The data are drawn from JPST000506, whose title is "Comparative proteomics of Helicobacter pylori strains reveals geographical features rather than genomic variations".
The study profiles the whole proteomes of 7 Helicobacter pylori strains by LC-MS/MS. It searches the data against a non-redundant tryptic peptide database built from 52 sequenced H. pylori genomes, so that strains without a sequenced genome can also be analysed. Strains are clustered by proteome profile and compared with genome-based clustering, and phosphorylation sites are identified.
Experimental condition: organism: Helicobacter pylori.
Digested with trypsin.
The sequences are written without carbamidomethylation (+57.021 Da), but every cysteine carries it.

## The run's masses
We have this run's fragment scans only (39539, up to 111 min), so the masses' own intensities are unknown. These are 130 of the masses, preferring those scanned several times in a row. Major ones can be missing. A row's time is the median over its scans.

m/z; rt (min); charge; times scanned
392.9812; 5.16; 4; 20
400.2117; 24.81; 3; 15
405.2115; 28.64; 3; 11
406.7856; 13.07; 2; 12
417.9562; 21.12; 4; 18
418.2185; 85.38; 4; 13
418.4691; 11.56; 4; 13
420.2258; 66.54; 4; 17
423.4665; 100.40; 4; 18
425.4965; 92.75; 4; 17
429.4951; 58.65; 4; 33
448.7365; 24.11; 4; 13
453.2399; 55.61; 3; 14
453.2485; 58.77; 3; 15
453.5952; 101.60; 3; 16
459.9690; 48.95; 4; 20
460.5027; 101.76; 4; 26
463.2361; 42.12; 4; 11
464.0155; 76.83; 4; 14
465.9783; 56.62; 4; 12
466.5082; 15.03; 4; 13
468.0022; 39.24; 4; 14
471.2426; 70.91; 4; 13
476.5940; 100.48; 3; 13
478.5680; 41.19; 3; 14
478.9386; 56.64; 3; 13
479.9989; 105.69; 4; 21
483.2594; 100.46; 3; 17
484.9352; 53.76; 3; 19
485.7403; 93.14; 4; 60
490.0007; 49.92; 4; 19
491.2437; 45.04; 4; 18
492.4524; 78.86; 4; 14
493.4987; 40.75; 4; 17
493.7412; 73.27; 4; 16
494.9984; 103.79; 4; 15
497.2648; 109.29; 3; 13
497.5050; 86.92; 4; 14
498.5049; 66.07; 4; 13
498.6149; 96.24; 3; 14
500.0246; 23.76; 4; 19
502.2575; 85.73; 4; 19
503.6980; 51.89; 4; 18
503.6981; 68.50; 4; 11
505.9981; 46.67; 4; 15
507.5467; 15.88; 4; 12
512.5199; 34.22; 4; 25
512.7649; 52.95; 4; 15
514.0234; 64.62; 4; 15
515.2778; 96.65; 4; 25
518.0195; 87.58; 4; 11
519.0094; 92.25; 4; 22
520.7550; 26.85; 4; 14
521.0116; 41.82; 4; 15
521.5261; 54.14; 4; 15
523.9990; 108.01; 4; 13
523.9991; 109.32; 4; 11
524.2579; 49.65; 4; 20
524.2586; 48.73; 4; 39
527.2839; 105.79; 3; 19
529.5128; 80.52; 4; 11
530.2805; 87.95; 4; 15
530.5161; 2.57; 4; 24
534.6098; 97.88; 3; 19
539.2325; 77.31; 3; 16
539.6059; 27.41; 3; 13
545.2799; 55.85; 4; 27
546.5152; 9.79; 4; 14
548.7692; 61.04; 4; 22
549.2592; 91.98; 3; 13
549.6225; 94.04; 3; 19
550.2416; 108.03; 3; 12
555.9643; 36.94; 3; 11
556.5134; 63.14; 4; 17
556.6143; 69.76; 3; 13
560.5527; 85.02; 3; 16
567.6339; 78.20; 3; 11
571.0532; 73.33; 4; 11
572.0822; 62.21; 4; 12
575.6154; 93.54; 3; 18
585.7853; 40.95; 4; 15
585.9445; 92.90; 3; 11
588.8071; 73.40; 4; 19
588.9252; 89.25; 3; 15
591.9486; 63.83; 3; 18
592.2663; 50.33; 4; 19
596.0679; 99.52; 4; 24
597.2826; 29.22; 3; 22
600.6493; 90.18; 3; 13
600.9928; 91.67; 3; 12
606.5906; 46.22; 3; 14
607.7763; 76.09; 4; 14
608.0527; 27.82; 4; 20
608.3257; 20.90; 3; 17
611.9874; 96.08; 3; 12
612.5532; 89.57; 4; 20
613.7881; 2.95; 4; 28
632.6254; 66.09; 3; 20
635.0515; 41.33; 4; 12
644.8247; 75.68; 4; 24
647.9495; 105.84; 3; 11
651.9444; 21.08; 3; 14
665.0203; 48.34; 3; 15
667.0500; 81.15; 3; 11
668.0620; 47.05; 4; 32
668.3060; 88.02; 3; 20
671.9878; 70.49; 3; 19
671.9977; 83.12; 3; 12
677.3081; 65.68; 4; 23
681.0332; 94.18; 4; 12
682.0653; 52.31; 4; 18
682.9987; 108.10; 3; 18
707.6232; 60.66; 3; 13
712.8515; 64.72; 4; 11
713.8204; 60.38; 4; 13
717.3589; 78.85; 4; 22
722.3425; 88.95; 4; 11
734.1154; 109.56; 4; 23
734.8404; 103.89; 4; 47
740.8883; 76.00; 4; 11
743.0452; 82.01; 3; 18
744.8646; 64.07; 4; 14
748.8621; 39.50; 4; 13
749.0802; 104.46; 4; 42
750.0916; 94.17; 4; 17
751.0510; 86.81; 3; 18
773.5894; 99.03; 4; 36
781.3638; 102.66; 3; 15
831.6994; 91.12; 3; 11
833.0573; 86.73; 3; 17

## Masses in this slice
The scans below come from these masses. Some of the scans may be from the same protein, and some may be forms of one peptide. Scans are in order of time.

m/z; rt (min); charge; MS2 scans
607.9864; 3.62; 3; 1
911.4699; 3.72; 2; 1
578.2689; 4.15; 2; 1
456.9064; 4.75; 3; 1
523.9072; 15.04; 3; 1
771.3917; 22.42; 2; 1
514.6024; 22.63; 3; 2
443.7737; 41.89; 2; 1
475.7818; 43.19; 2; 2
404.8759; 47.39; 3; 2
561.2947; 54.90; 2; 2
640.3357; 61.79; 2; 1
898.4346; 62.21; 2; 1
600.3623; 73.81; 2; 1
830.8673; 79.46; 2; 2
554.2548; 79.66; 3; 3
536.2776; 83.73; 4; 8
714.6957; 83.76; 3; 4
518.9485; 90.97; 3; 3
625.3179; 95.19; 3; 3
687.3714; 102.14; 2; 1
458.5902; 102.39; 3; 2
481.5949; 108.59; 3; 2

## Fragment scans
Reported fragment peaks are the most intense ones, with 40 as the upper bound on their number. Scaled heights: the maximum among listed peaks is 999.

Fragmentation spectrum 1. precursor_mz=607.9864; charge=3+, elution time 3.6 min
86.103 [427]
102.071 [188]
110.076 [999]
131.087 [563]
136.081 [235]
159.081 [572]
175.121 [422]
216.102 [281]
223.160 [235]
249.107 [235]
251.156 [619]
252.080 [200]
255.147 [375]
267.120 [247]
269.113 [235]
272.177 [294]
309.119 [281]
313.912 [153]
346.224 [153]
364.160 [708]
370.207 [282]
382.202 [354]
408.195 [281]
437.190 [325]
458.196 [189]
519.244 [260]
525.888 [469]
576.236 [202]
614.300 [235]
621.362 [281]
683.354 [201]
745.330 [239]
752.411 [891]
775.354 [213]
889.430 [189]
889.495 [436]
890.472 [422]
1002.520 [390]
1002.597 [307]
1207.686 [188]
Rank 1: SAGAGIPEHLHMHLVPR - 0.99
From: AP-4-A phosphorylase (HPATCC43504_00940, A0AAD1G3W8)
Assigned peaks: 110.076 -> H immonium, 131.087 -> a2+, 159.081 -> b2+, 175.121 -> y1+, 216.102 -> b3+, 255.147 -> y2-NH3+, 272.177 -> y2+, 382.202 -> LHM internal, 683.354 -> b8+, 752.411 -> y6+, 889.495 -> y7+, 1002.597 -> y8+

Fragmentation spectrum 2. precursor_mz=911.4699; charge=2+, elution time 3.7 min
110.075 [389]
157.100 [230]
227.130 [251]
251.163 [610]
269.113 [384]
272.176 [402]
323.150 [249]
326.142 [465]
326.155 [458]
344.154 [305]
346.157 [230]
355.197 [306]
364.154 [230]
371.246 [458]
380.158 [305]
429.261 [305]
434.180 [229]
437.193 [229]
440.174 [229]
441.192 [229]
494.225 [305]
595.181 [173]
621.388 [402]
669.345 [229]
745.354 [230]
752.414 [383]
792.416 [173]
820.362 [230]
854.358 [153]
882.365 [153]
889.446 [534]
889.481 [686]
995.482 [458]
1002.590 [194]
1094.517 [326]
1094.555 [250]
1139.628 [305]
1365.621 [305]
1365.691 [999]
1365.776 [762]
Same neutral mass as scan 1, in a different charge state and at about the same time. Shared peaks include that scan's y2+, y6+, y7+ and y8+.
Rank 1: SAGAGIPEHLHMHLVPR - 0.99
From: AP-4-A phosphorylase (HPATCC43504_00940, A0AAD1G3W8)
Assigned peaks: 272.176 -> y2+, 326.142 -> b5-H2O+, 344.154 -> b5+, 371.246 -> y3+, 621.388 -> y5+, 745.354 -> PEHLHM internal, 752.414 -> y6+, 820.362 -> b9+, 889.481 -> y7+, 1002.590 -> y8+, 1139.628 -> y9+, 1365.691 -> y11+

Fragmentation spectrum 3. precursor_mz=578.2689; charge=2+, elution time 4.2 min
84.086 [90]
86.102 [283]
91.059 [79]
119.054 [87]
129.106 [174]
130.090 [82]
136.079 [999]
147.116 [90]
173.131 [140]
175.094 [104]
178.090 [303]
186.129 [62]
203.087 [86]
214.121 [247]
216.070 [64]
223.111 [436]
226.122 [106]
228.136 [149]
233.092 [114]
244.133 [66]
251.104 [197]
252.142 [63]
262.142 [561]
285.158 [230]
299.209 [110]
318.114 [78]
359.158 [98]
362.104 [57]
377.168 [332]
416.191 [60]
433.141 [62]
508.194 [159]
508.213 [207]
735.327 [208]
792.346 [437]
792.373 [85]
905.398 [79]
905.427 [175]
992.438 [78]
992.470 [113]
Rank 1: YSLGGVAMDDK - 0.99
From: Catalase-related peroxidase (HG562_02535, A0AAE7P7B4)
Assigned peaks: 129.106 -> y1-H2O+, 130.090 -> y1-NH3+, 136.079 -> a1+, 147.116 -> y1+, 175.094 -> AM-CO internal, 203.087 -> AM internal, 214.121 -> GGV internal, 223.111 -> a2+, 228.136 -> LGG internal, 233.092 -> b2-H2O+, 244.133 -> y2-H2O+, 251.104 -> b2+, 262.142 -> y2+, 285.158 -> GGVA internal, 318.114 -> AMD internal, 359.158 -> y3-H2O+, 362.104 -> MDD internal, 377.168 -> y3+, 433.141 -> AMDD internal, 508.213 -> y4+, 735.327 -> y7+, 792.346 -> y8+, 905.427 -> y9+, 992.470 -> y10+

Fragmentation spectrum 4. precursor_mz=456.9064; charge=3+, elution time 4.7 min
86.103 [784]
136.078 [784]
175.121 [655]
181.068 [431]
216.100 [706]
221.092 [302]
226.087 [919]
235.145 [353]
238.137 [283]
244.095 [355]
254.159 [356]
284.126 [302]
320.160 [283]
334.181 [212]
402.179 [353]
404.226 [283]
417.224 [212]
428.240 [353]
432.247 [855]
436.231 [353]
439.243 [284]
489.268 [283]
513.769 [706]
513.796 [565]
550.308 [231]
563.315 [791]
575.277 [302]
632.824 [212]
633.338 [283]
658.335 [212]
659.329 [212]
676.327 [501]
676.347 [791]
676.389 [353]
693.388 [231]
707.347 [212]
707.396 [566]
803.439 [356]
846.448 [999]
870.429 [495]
Rank 1: NEVYGITFNRR - 0.99
From: Catalase-related peroxidase (HG562_02535, A0AAE7P7B4)
Assigned peaks: 136.078 -> Y immonium, 175.121 -> y1+, 216.100 -> a2+, 221.092 -> YG internal, 226.087 -> b2-H2O+, 244.095 -> b2+, 320.160 -> VYG internal, 334.181 -> YGI internal, 428.240 -> y3-NH3+, 432.247 -> y7++, 513.769 -> y8++, 563.315 -> y9++, 658.335 -> b6-H2O+, 659.329 -> b6-NH3+, 676.327 -> b6+, 676.347 -> y5-NH3+, 693.388 -> y5+, 846.448 -> y7-NH3+

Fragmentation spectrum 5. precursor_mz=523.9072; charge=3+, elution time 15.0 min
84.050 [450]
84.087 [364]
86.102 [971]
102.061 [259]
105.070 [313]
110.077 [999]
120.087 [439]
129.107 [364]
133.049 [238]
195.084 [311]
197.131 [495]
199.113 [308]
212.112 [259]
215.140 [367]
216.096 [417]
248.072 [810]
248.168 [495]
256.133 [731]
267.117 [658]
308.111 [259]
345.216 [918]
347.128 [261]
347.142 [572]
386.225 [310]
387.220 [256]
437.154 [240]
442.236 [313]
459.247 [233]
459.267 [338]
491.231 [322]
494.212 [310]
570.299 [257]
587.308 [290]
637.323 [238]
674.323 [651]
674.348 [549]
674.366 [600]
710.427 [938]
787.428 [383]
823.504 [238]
Rank 1: SCVFCEISQNPTK - 0.99
From: AP-4-A phosphorylase (HPATCC43504_00940, A0AAD1G3W8)
Assigned peaks: 248.072 -> b2+, 248.168 -> y2+, 345.216 -> y3+, 347.142 -> b3+, 437.154 -> FCE internal, 442.236 -> y4-NH3+, 459.247 -> y4+, 494.212 -> b4+, 570.299 -> y5-NH3+, 587.308 -> y5+, 674.348 -> y6+, 787.428 -> y7+

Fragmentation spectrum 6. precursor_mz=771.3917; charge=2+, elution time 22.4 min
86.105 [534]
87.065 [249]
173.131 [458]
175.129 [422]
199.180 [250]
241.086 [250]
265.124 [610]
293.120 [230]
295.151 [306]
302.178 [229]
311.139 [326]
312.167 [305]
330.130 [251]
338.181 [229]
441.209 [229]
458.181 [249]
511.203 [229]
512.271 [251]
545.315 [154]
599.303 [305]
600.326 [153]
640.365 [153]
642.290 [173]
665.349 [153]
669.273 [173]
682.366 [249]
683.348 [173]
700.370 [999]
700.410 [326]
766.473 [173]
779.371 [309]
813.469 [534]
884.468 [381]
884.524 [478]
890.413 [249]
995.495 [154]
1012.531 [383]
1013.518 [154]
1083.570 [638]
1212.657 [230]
Rank 1: SLEEAQALTSSIHR - 0.99
From: ATP-dependent Clp protease adapter protein ClpS (clpS, A0A439ANL8)
Assigned peaks: 173.131 -> a2+, 295.151 -> y2-NH3+, 302.178 -> a3+, 312.167 -> y2+, 338.181 -> SIH internal, 441.209 -> b4-H2O+, 458.181 -> EEAQ internal, 512.271 -> y4+, 599.303 -> y5+, 682.366 -> y6-H2O+, 683.348 -> y6-NH3+, 700.370 -> y6+, 813.469 -> y7+, 884.468 -> y8+, 995.495 -> y9-NH3+, 1012.531 -> y9+, 1013.518 -> b10-NH3+, 1083.570 -> y10+, 1212.657 -> y11+

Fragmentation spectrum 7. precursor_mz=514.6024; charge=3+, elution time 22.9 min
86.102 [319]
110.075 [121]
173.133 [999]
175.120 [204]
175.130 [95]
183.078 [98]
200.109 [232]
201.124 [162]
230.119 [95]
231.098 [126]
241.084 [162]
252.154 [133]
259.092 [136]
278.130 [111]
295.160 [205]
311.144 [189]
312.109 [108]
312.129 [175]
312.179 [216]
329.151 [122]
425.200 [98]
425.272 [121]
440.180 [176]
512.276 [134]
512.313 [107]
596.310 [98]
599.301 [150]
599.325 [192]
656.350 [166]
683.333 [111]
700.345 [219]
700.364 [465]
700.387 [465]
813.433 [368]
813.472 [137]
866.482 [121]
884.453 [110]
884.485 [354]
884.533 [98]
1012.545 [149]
The same neutral mass as scan 6, in a different charge state. Recurring here: scan 6's y4+, y6+, y7+, y8+ and y9+.
Rank 1: SLEEAQALTSSIHR - 0.99
From: ATP-dependent Clp protease adapter protein ClpS (clpS, A0A439ANL8)
Assigned peaks: 173.133 -> a2+, 175.120 -> y1+, 201.124 -> b2+, 231.098 -> EE-CO internal, 241.084 -> EE-H2O internal, 259.092 -> EE internal, 295.160 -> y2-NH3+, 312.179 -> y2+, 329.151 -> EAQ internal, 425.272 -> y3+, 512.276 -> y4+, 599.325 -> y5+, 683.333 -> y6-NH3+, 700.364 -> y6+, 813.472 -> y7+, 866.482 -> y8-H2O+, 884.485 -> y8+, 1012.545 -> y9+

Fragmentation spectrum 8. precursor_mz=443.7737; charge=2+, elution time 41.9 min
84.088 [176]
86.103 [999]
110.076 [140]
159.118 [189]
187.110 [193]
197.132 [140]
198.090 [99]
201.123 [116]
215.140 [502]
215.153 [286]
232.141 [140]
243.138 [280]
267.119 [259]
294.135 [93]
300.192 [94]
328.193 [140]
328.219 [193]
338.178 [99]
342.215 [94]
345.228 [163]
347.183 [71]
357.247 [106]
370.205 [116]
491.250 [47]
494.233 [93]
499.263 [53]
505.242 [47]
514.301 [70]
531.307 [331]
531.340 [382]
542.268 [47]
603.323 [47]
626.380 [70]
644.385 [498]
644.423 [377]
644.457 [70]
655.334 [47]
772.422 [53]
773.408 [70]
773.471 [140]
Rank 1: LEISVLGR - 0.99
From: Flagellar protein (B0X41_04745, A0AB36KFF1)
Assigned peaks: 215.140 -> a2+, 232.141 -> y2+, 243.138 -> b2+, 328.193 -> y3-NH3+, 328.219 -> a3+, 345.228 -> y3+, 514.301 -> y5-NH3+, 531.340 -> y5+, 644.423 -> y6+, 773.471 -> y7+

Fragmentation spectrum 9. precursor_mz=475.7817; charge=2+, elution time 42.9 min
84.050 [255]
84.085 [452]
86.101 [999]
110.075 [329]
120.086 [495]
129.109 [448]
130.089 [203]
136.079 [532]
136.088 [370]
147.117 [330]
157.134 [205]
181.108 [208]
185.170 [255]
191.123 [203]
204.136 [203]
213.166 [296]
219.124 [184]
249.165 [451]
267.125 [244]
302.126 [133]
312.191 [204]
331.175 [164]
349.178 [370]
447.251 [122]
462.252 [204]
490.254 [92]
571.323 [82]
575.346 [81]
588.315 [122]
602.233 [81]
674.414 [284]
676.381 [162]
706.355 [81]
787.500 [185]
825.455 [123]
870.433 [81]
Rank 1: YLVLLSDK - 0.99
From: Flagellar protein (B0X41_04745, A0AB36KFF1)
Assigned peaks: 130.089 -> y1-NH3+, 136.079 -> Y immonium, 147.117 -> y1+, 249.165 -> a2+, 331.175 -> y3-H2O+, 349.178 -> y3+, 462.252 -> y4+, 575.346 -> y5+, 674.414 -> y6+, 787.500 -> y7+

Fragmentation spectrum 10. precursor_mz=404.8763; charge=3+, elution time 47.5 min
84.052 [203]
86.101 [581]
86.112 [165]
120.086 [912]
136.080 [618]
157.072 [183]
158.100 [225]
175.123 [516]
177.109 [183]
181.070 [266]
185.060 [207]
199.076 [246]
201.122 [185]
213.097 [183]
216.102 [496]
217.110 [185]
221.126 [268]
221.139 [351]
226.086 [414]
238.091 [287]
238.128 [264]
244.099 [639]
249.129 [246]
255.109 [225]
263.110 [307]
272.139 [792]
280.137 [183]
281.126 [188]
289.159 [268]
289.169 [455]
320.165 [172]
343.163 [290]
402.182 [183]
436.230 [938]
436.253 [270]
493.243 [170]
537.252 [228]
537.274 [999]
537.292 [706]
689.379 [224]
Rank 1: NEVYGITFNR - 0.99
From: Catalase-related peroxidase (HG562_02535, A0AAE7P7B4)
Assigned peaks: 175.123 -> y1+, 216.102 -> a2+, 217.110 -> a2+ M+1, 226.086 -> b2-H2O+, 244.099 -> b2+, 272.139 -> y2-NH3+, 289.159 -> y2+, 320.165 -> VYG internal, 343.163 -> b3+, 436.230 -> y3+, 537.274 -> y4+, 689.379 -> y6-H2O+

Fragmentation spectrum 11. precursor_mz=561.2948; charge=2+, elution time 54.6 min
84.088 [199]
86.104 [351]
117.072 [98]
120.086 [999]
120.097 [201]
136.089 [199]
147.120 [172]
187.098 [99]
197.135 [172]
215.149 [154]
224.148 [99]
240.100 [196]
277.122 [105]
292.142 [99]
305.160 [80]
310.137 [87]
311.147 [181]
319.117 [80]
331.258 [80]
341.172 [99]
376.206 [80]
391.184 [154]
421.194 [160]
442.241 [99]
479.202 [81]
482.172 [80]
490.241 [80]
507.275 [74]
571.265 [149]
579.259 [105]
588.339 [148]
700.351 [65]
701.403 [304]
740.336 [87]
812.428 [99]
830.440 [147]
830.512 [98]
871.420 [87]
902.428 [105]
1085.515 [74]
Rank 1: SGFEIEQALK - 0.90
From: Diaminopimelate decarboxylase (lysA, A0AAD1DCT8)
Assigned peaks: 588.339 -> y5+, 701.403 -> y6+, 812.428 -> y7-H2O+, 830.440 -> y7+

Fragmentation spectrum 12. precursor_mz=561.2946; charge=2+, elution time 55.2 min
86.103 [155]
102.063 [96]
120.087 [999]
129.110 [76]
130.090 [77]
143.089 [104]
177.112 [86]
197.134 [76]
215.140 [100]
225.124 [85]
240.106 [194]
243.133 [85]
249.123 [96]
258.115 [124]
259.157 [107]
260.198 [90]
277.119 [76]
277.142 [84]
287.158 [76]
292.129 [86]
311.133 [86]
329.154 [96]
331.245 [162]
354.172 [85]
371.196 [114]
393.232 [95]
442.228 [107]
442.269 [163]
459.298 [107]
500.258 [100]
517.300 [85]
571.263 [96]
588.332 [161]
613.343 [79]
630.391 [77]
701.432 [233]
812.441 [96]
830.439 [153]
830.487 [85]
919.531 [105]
Rank 1: SGFEIEQALK - 0.99
From: Diaminopimelate decarboxylase (lysA, A0AAD1DCT8)
Assigned peaks: 130.090 -> y1-NH3+, 260.198 -> y2+, 292.129 -> b3+, 331.245 -> y3+, 371.196 -> IEQ internal, 442.228 -> IEQA internal, 442.269 -> y4-NH3+, 459.298 -> y4+, 588.332 -> y5+, 701.432 -> y6+, 812.441 -> y7-H2O+, 830.439 -> y7+

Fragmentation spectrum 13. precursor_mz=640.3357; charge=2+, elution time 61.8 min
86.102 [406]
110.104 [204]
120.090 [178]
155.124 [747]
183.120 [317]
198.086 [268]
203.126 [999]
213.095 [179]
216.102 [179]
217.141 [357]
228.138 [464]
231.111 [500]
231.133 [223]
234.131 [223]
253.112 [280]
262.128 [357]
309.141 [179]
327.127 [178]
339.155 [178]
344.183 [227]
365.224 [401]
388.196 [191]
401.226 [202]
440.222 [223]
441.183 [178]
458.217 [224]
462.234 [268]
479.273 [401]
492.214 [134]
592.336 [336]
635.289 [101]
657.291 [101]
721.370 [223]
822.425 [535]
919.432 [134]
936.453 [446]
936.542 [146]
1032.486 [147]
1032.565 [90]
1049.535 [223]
Rank 1: VMLNTEINFAK - 0.99
From: Catalase-related peroxidase (HG562_02535, A0AAE7P7B4)
Assigned peaks: 203.126 -> a2+, 213.095 -> b2-H2O+, 231.111 -> b2+, 344.183 -> b3+, 365.224 -> y3+, 440.222 -> b4-H2O+, 458.217 -> b4+, 462.234 -> y4-NH3+, 479.273 -> y4+, 592.336 -> y5+, 721.370 -> y6+, 822.425 -> y7+, 919.432 -> y8-NH3+, 936.453 -> y8+, 1032.486 -> y9-NH3+, 1049.535 -> y9+

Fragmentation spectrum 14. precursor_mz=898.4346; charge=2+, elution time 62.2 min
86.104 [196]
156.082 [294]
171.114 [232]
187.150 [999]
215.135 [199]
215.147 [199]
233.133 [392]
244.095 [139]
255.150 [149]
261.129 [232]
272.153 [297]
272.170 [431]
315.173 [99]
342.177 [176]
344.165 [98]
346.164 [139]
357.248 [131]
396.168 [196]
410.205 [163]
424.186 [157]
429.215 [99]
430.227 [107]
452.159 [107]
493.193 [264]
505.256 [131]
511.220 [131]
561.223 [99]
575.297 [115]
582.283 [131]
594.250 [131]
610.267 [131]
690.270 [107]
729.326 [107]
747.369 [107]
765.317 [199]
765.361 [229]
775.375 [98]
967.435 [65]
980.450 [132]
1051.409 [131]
Rank 1: TIGISSSVANTPYYSVH - 0.99
From: Catalase-related peroxidase (HG562_02535, A0AAE7P7B4)
Assigned peaks: 156.082 -> y1+, 187.150 -> a2+, 215.135 -> b2+, 255.150 -> y2+, 272.153 -> b3+, 342.177 -> y3+, 424.186 -> PYY internal, 505.256 -> y4+, 511.220 -> PYYS internal, 610.267 -> y11-H2O++, 747.369 -> y6-H2O+, 765.361 -> y6+, 980.450 -> y8+

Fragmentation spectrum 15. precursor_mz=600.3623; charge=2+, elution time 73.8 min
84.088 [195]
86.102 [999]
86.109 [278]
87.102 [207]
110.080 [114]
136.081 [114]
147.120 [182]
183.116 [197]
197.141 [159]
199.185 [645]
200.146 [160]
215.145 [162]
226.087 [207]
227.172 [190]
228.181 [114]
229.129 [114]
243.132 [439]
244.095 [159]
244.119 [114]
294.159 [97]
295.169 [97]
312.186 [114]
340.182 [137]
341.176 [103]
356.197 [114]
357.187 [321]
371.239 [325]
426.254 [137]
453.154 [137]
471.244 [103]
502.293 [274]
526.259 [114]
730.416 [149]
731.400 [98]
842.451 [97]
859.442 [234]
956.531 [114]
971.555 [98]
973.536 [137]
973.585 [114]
Rank 1: LDEIKDLIIK - 0.60; IIQNRSIIDK - 0.15
Different peptides fit this precursor.
From: site-specific DNA-methyltransferase (adenine-specific) (hsdM_1, A0AAD1D9M5), if the peptide is right
Assigned peaks (first sequence): 471.244 -> b4+

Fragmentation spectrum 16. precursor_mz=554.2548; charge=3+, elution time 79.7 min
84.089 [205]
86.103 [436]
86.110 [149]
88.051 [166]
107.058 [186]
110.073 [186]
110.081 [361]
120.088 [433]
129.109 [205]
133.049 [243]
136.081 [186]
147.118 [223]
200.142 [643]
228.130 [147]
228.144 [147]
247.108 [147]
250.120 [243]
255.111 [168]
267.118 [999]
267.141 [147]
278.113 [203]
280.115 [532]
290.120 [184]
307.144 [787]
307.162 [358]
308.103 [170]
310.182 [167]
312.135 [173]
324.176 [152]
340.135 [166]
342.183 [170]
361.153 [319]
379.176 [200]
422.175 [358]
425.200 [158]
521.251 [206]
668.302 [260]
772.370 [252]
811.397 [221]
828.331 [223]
Rank 1: NINYTNICFVDCK - 0.99
From: Cyclic dehypoxanthine futalosine synthase (mqnC, A0A1A9H8C2)
Assigned peaks: 147.118 -> y1+, 200.142 -> a2+, 228.130 -> b2+, 290.120 -> y2-NH3+, 307.144 -> y2+, 324.176 -> b3-H2O+, 342.183 -> b3+, 422.175 -> y3+, 521.251 -> y4+, 668.302 -> y5+, 828.331 -> y6+

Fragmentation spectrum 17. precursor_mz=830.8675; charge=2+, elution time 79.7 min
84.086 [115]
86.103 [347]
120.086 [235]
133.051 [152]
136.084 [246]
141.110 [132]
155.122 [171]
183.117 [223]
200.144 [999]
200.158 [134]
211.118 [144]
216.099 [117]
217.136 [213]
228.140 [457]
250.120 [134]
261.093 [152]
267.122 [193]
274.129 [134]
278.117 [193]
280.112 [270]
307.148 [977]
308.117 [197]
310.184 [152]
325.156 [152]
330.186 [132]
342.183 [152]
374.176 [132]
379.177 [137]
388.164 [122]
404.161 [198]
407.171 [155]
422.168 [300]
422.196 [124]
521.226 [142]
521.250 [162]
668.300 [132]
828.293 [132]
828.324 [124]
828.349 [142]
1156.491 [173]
Same neutral mass as scan 16, in a different charge state and at about the same time. The peaks in common include that scan's b3+, y2+, y3+, y4+, y5+ and y6+.
Rank 1: NINYTNICFVDCK - 0.99
From: Cyclic dehypoxanthine futalosine synthase (mqnC, A0A1A9H8C2)
Assigned peaks: 200.144 -> a2+, 211.118 -> b2-NH3+, 216.099 -> TN internal, 228.140 -> b2+, 250.120 -> NY-CO internal, 274.129 -> IC internal, 278.117 -> NY internal, 307.148 -> y2+, 325.156 -> b3-NH3+, 342.183 -> b3+, 404.161 -> y3-H2O+, 422.168 -> y3+, 521.250 -> y4+, 668.300 -> y5+, 828.349 -> y6+, 1156.491 -> y9+

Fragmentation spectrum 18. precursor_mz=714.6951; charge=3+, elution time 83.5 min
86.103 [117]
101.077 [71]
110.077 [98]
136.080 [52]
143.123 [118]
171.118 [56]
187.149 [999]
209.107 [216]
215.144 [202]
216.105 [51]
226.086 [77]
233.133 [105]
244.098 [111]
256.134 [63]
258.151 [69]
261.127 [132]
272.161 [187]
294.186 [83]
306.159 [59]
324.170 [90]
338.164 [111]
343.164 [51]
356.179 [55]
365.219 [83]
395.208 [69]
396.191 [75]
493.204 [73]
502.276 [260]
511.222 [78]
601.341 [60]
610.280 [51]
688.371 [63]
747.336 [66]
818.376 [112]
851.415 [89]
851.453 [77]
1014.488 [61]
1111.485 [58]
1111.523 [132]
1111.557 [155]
Against scan 14, the neutral mass is about 346.21 Da heavier. The peaks in common include scan 14's b3+. Moved by the same mass: that scan's y3+ to 688.371 (y6+ here), y4+ to 851.453 (y7+ here), y6+ to 1111.557 (y9+ here).
Rank 1: TIGISSSVANTPYYSVHAFK - 0.99
From: Catalase-related peroxidase (HG562_02535, A0AAE7P7B4)
Assigned peaks: 187.149 -> a2+, 209.107 -> HA internal, 215.144 -> b2+, 261.127 -> PY internal, 272.161 -> b3+, 294.186 -> y2+, 306.159 -> SVH-H2O internal, 324.170 -> SVH internal, 365.219 -> y3+, 395.208 -> SVHA internal, 502.276 -> y4+, 511.222 -> PYYS internal, 601.341 -> y5+, 610.280 -> PYYSV internal, 688.371 -> y6+, 747.336 -> PYYSVH internal, 851.453 -> y7+, 1014.488 -> y8+, 1111.557 -> y9+

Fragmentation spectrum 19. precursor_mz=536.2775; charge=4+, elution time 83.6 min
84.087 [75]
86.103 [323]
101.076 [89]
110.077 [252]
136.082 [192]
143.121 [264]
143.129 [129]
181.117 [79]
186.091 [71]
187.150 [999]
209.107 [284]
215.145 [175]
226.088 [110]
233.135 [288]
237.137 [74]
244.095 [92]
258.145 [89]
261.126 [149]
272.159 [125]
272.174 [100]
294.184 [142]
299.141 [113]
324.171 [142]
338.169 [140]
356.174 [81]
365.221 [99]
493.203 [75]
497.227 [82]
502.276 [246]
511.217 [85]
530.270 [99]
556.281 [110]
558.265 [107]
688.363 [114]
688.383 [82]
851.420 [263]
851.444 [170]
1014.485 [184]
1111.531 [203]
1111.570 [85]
Same neutral mass as scan 18, at another charge and at about the same time. Shared peaks include scan 18's b3+, y2+, y3+, y4+, y6+, y7+, y8+ and y9+.
Rank 1: TIGISSSVANTPYYSVHAFK - 0.90
From: Catalase-related peroxidase (HG562_02535, A0AAE7P7B4)
Assigned peaks: 187.150 -> a2+, 215.145 -> b2+, 258.145 -> GIS internal, 272.159 -> b3+, 294.184 -> y2+, 324.171 -> SVH internal, 356.174 -> HAF internal, 365.221 -> y3+, 502.276 -> y4+, 511.217 -> PYYS internal, 556.281 -> y9++, 688.383 -> y6+, 851.444 -> y7+, 1014.485 -> y8+, 1111.570 -> y9+

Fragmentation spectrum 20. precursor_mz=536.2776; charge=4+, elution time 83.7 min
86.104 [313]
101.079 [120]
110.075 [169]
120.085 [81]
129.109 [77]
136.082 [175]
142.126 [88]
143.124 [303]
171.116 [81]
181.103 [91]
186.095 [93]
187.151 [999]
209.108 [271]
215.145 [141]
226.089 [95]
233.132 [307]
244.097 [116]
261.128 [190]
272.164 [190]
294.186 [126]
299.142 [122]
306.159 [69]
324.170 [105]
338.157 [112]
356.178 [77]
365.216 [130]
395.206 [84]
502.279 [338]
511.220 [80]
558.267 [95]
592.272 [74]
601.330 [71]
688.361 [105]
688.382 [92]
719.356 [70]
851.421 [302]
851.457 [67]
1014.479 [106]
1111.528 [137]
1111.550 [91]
The same precursor as scan 19 and at about the same time. Shared peaks include scan 19's b3+, y2+, y3+, y4+, y6+, y7+, y8+ and y9+.
Rank 1: TIGISSSVANTPYYSVHAFK - 0.99
From: Catalase-related peroxidase (HG562_02535, A0AAE7P7B4)
Assigned peaks: 187.151 -> a2+, 215.145 -> b2+, 272.164 -> b3+, 294.186 -> y2+, 306.159 -> SVH-H2O internal, 324.170 -> SVH internal, 356.178 -> HAF internal, 365.216 -> y3+, 395.206 -> SVHA internal, 502.279 -> y4+, 511.220 -> PYYS internal, 601.330 -> y5+, 688.382 -> y6+, 851.457 -> y7+, 1014.479 -> y8+, 1111.550 -> y9+

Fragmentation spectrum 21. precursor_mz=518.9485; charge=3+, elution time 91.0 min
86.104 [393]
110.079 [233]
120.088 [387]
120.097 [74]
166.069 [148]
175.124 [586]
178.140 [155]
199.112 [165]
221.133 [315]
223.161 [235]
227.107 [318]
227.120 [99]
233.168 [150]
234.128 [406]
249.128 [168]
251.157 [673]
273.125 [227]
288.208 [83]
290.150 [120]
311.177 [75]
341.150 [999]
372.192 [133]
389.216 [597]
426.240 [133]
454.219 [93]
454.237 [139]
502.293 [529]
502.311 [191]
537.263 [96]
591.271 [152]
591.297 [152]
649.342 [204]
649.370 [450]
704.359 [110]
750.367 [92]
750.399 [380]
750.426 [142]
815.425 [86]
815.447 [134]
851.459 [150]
Rank 1: LHPENLTTFIVDR - 0.99
From: Cyclic dehypoxanthine futalosine synthase (mqnC, A0A1A9H8C2)
Assigned peaks: 175.124 -> y1+, 199.112 -> PE-CO internal, 221.133 -> TF-CO internal, 223.161 -> a2+, 227.107 -> PE internal, 249.128 -> TF internal, 251.157 -> b2+, 273.125 -> y2-NH3+, 290.150 -> y2+, 341.150 -> PEN internal, 372.192 -> y3-NH3+, 389.216 -> y3+, 426.240 -> y7++, 454.237 -> PENL internal, 502.293 -> y4+, 591.297 -> b5+, 649.370 -> y5+, 704.359 -> b6+, 750.426 -> y6+, 851.459 -> y7+

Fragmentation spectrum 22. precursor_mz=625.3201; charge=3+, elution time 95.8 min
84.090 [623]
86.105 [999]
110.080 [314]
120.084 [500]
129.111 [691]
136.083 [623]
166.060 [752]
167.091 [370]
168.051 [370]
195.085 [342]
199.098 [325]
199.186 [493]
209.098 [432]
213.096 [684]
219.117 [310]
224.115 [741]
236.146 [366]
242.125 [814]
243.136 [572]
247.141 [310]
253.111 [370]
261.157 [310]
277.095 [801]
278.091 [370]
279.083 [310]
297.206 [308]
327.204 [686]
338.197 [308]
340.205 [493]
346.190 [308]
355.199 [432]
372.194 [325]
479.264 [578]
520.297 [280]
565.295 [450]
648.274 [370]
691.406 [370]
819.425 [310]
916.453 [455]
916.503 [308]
Rank 1: NKPIEYQM[Oxidation]YLVFANK - 0.90
From: a variant or close relative of Catalase-related peroxidase (HG562_02535, A0AAE7P7B4)
Assigned peaks: 120.084 -> F immonium, 243.136 -> b2+, 261.157 -> y2+, 340.205 -> b3+, 479.264 -> y4+, 565.295 -> y9++, 691.406 -> y6+

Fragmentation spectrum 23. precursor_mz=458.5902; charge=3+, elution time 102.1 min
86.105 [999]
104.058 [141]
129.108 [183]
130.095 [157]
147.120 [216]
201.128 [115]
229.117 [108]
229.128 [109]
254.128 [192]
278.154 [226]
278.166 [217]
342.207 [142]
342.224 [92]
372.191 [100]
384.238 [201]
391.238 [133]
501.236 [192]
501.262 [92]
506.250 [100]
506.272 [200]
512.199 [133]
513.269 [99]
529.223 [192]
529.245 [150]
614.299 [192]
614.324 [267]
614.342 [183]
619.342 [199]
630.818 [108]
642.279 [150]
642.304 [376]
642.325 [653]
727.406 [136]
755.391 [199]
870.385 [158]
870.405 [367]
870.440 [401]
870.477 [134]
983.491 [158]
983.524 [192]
Rank 1: INREEILDLMK - 0.99
From: Cyclic dehypoxanthine futalosine synthase (mqnC, A0A1A9H8C2)
Assigned peaks: 278.154 -> y2+, 342.207 -> ILD internal, 384.238 -> b3+, 391.238 -> y3+, 506.272 -> y4+, 513.269 -> b4+, 529.245 -> NREE internal, 614.324 -> b10++, 619.342 -> y5+, 630.818 -> y10++, 642.325 -> b5+, 727.406 -> a6+, 755.391 -> b6+, 983.524 -> b8+

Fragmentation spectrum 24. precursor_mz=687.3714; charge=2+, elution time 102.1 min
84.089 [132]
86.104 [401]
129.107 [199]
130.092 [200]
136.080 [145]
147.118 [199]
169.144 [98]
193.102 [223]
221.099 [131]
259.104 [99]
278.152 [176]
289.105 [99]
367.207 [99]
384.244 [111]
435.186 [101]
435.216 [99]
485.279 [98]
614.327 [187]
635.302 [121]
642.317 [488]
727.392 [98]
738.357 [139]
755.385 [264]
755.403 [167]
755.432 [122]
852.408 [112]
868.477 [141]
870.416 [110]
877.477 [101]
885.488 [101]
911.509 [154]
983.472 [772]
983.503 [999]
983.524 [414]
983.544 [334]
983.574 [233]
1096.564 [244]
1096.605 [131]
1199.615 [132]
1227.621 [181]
The same neutral mass as scan 23, in a different charge state and at about the same time. Recurring here: scan 23's b3+, b5+, b6+, b8+, b10++ and y2+.
Rank 1: INREEILDLMK - 0.99
From: Cyclic dehypoxanthine futalosine synthase (mqnC, A0A1A9H8C2)
Assigned peaks: 147.118 -> y1+, 278.152 -> y2+, 367.207 -> b3-NH3+, 384.244 -> b3+, 614.327 -> b10++, 642.317 -> b5+, 738.357 -> b6-NH3+, 755.403 -> b6+, 868.477 -> b7+, 983.524 -> b8+, 1096.605 -> b9+, 1227.621 -> b10+

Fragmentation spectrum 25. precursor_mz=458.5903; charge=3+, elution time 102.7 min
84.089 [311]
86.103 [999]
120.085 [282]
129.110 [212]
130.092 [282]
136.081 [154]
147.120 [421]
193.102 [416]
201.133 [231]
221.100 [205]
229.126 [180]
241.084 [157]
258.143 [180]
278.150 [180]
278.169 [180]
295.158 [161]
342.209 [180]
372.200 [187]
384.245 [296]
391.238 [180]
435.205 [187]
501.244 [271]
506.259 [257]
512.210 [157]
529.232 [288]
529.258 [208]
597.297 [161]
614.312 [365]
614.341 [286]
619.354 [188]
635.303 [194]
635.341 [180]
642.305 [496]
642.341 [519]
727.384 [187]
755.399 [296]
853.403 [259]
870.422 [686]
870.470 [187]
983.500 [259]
Same precursor as scan 23. Recurring here: that scan's b3+, b6+, b10++, y2+, y3+, y4+ and y5+.
Rank 1: INREEILDLMK - 0.99
From: Cyclic dehypoxanthine futalosine synthase (mqnC, A0A1A9H8C2)
Assigned peaks: 129.110 -> R immonium, 278.150 -> y2+, 384.245 -> b3+, 391.238 -> y3+, 506.259 -> y4+, 529.232 -> NREE internal, 614.312 -> b10++, 619.354 -> y5+, 642.305 -> b5+, 755.399 -> b6+, 983.500 -> b8+

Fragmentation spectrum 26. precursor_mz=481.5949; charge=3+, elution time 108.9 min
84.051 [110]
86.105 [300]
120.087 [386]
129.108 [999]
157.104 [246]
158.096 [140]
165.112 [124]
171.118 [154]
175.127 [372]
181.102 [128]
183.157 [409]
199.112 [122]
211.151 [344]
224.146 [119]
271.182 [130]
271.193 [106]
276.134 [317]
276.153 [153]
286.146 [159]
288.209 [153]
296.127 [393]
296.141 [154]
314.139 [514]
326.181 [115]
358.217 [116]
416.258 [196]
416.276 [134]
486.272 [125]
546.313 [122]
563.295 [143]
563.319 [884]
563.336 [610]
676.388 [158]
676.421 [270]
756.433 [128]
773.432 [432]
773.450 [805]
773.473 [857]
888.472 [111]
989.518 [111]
Rank 1: GVEAPTDPLFQIR - 0.99
From: Catalase-related peroxidase (HG562_02535, A0AAE7P7B4)
Assigned peaks: 129.108 -> a2+, 157.104 -> b2+, 158.096 -> y1-NH3+, 175.127 -> y1+, 271.182 -> y2-NH3+, 286.146 -> b3+, 288.209 -> y2+, 296.127 -> PTD-H2O internal, 314.139 -> PTD internal, 358.217 -> PLF internal, 416.258 -> y3+, 486.272 -> y8-H2O++, 546.313 -> y4-NH3+, 563.336 -> y4+, 676.421 -> y5+, 756.433 -> y6-NH3+, 773.473 -> y6+, 888.472 -> y7+, 989.518 -> y8+

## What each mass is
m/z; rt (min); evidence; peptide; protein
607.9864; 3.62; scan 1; SAGAGIPEHLHMHLVPR; AP-4-A phosphorylase (A0AAD1G3W8)
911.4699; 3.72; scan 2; SAGAGIPEHLHMHLVPR; AP-4-A phosphorylase (A0AAD1G3W8)
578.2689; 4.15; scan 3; YSLGGVAMDDK; Catalase-related peroxidase (A0AAE7P7B4)
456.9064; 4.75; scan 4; NEVYGITFNRR; Catalase-related peroxidase (A0AAE7P7B4)
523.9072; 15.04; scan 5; SCVFCEISQNPTK; AP-4-A phosphorylase (A0AAD1G3W8)
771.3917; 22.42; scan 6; SLEEAQALTSSIHR; clpS
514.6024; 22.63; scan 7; SLEEAQALTSSIHR; clpS
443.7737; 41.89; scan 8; LEISVLGR; Flagellar protein (A0AB36KFF1)
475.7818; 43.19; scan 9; YLVLLSDK; Flagellar protein (A0AB36KFF1)
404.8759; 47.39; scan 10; NEVYGITFNR; Catalase-related peroxidase (A0AAE7P7B4)
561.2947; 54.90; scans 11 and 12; SGFEIEQALK; lysA
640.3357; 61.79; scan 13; VMLNTEINFAK; Catalase-related peroxidase (A0AAE7P7B4)
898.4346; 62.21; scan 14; TIGISSSVANTPYYSVH; Catalase-related peroxidase (A0AAE7P7B4)
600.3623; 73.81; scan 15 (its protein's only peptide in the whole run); LDEIKDLIIK (uncertain); site-specific DNA-methyltransferase (adenine-specific) (A0AAD1D9M5), if the peptide is right (rests on one peptide)
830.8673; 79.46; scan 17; NINYTNICFVDCK; mqnC
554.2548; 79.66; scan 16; NINYTNICFVDCK; mqnC
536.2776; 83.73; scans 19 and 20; TIGISSSVANTPYYSVHAFK; Catalase-related peroxidase (A0AAE7P7B4)
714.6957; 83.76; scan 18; TIGISSSVANTPYYSVHAFK; Catalase-related peroxidase (A0AAE7P7B4)
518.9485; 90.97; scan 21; LHPENLTTFIVDR; mqnC
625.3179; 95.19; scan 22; NKPIEYQM[Oxidation]YLVFANK; a variant or close relative of Catalase-related peroxidase (A0AAE7P7B4)
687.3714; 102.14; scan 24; INREEILDLMK; mqnC
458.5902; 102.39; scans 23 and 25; INREEILDLMK; mqnC
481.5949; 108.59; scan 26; GVEAPTDPLFQIR; Catalase-related peroxidase (A0AAE7P7B4)

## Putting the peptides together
- Scans 1, 2 and 5: 2 peptides of AP-4-A phosphorylase (HPATCC43504_00940, A0AAD1G3W8). These scans cover residues 19-31 and 108-124 of its 161 residues.
- Scans 3, 4, 10, 13, 14, 18, 19, 20, 22 and 26: 8 peptides of Catalase-related peroxidase (HG562_02535, A0AAE7P7B4) or of its close relatives.
- Scans 8 and 9: 2 peptides of Flagellar protein (B0X41_04745, A0AB36KFF1). These scans cover residues 229-236 and 253-260 of its 298 residues.
- Scans 16, 17, 21, 23, 24 and 25: 3 peptides of Cyclic dehypoxanthine futalosine synthase (mqnC, A0A1A9H8C2). These scans cover residues 3-13 and 31-56 of its 353 residues.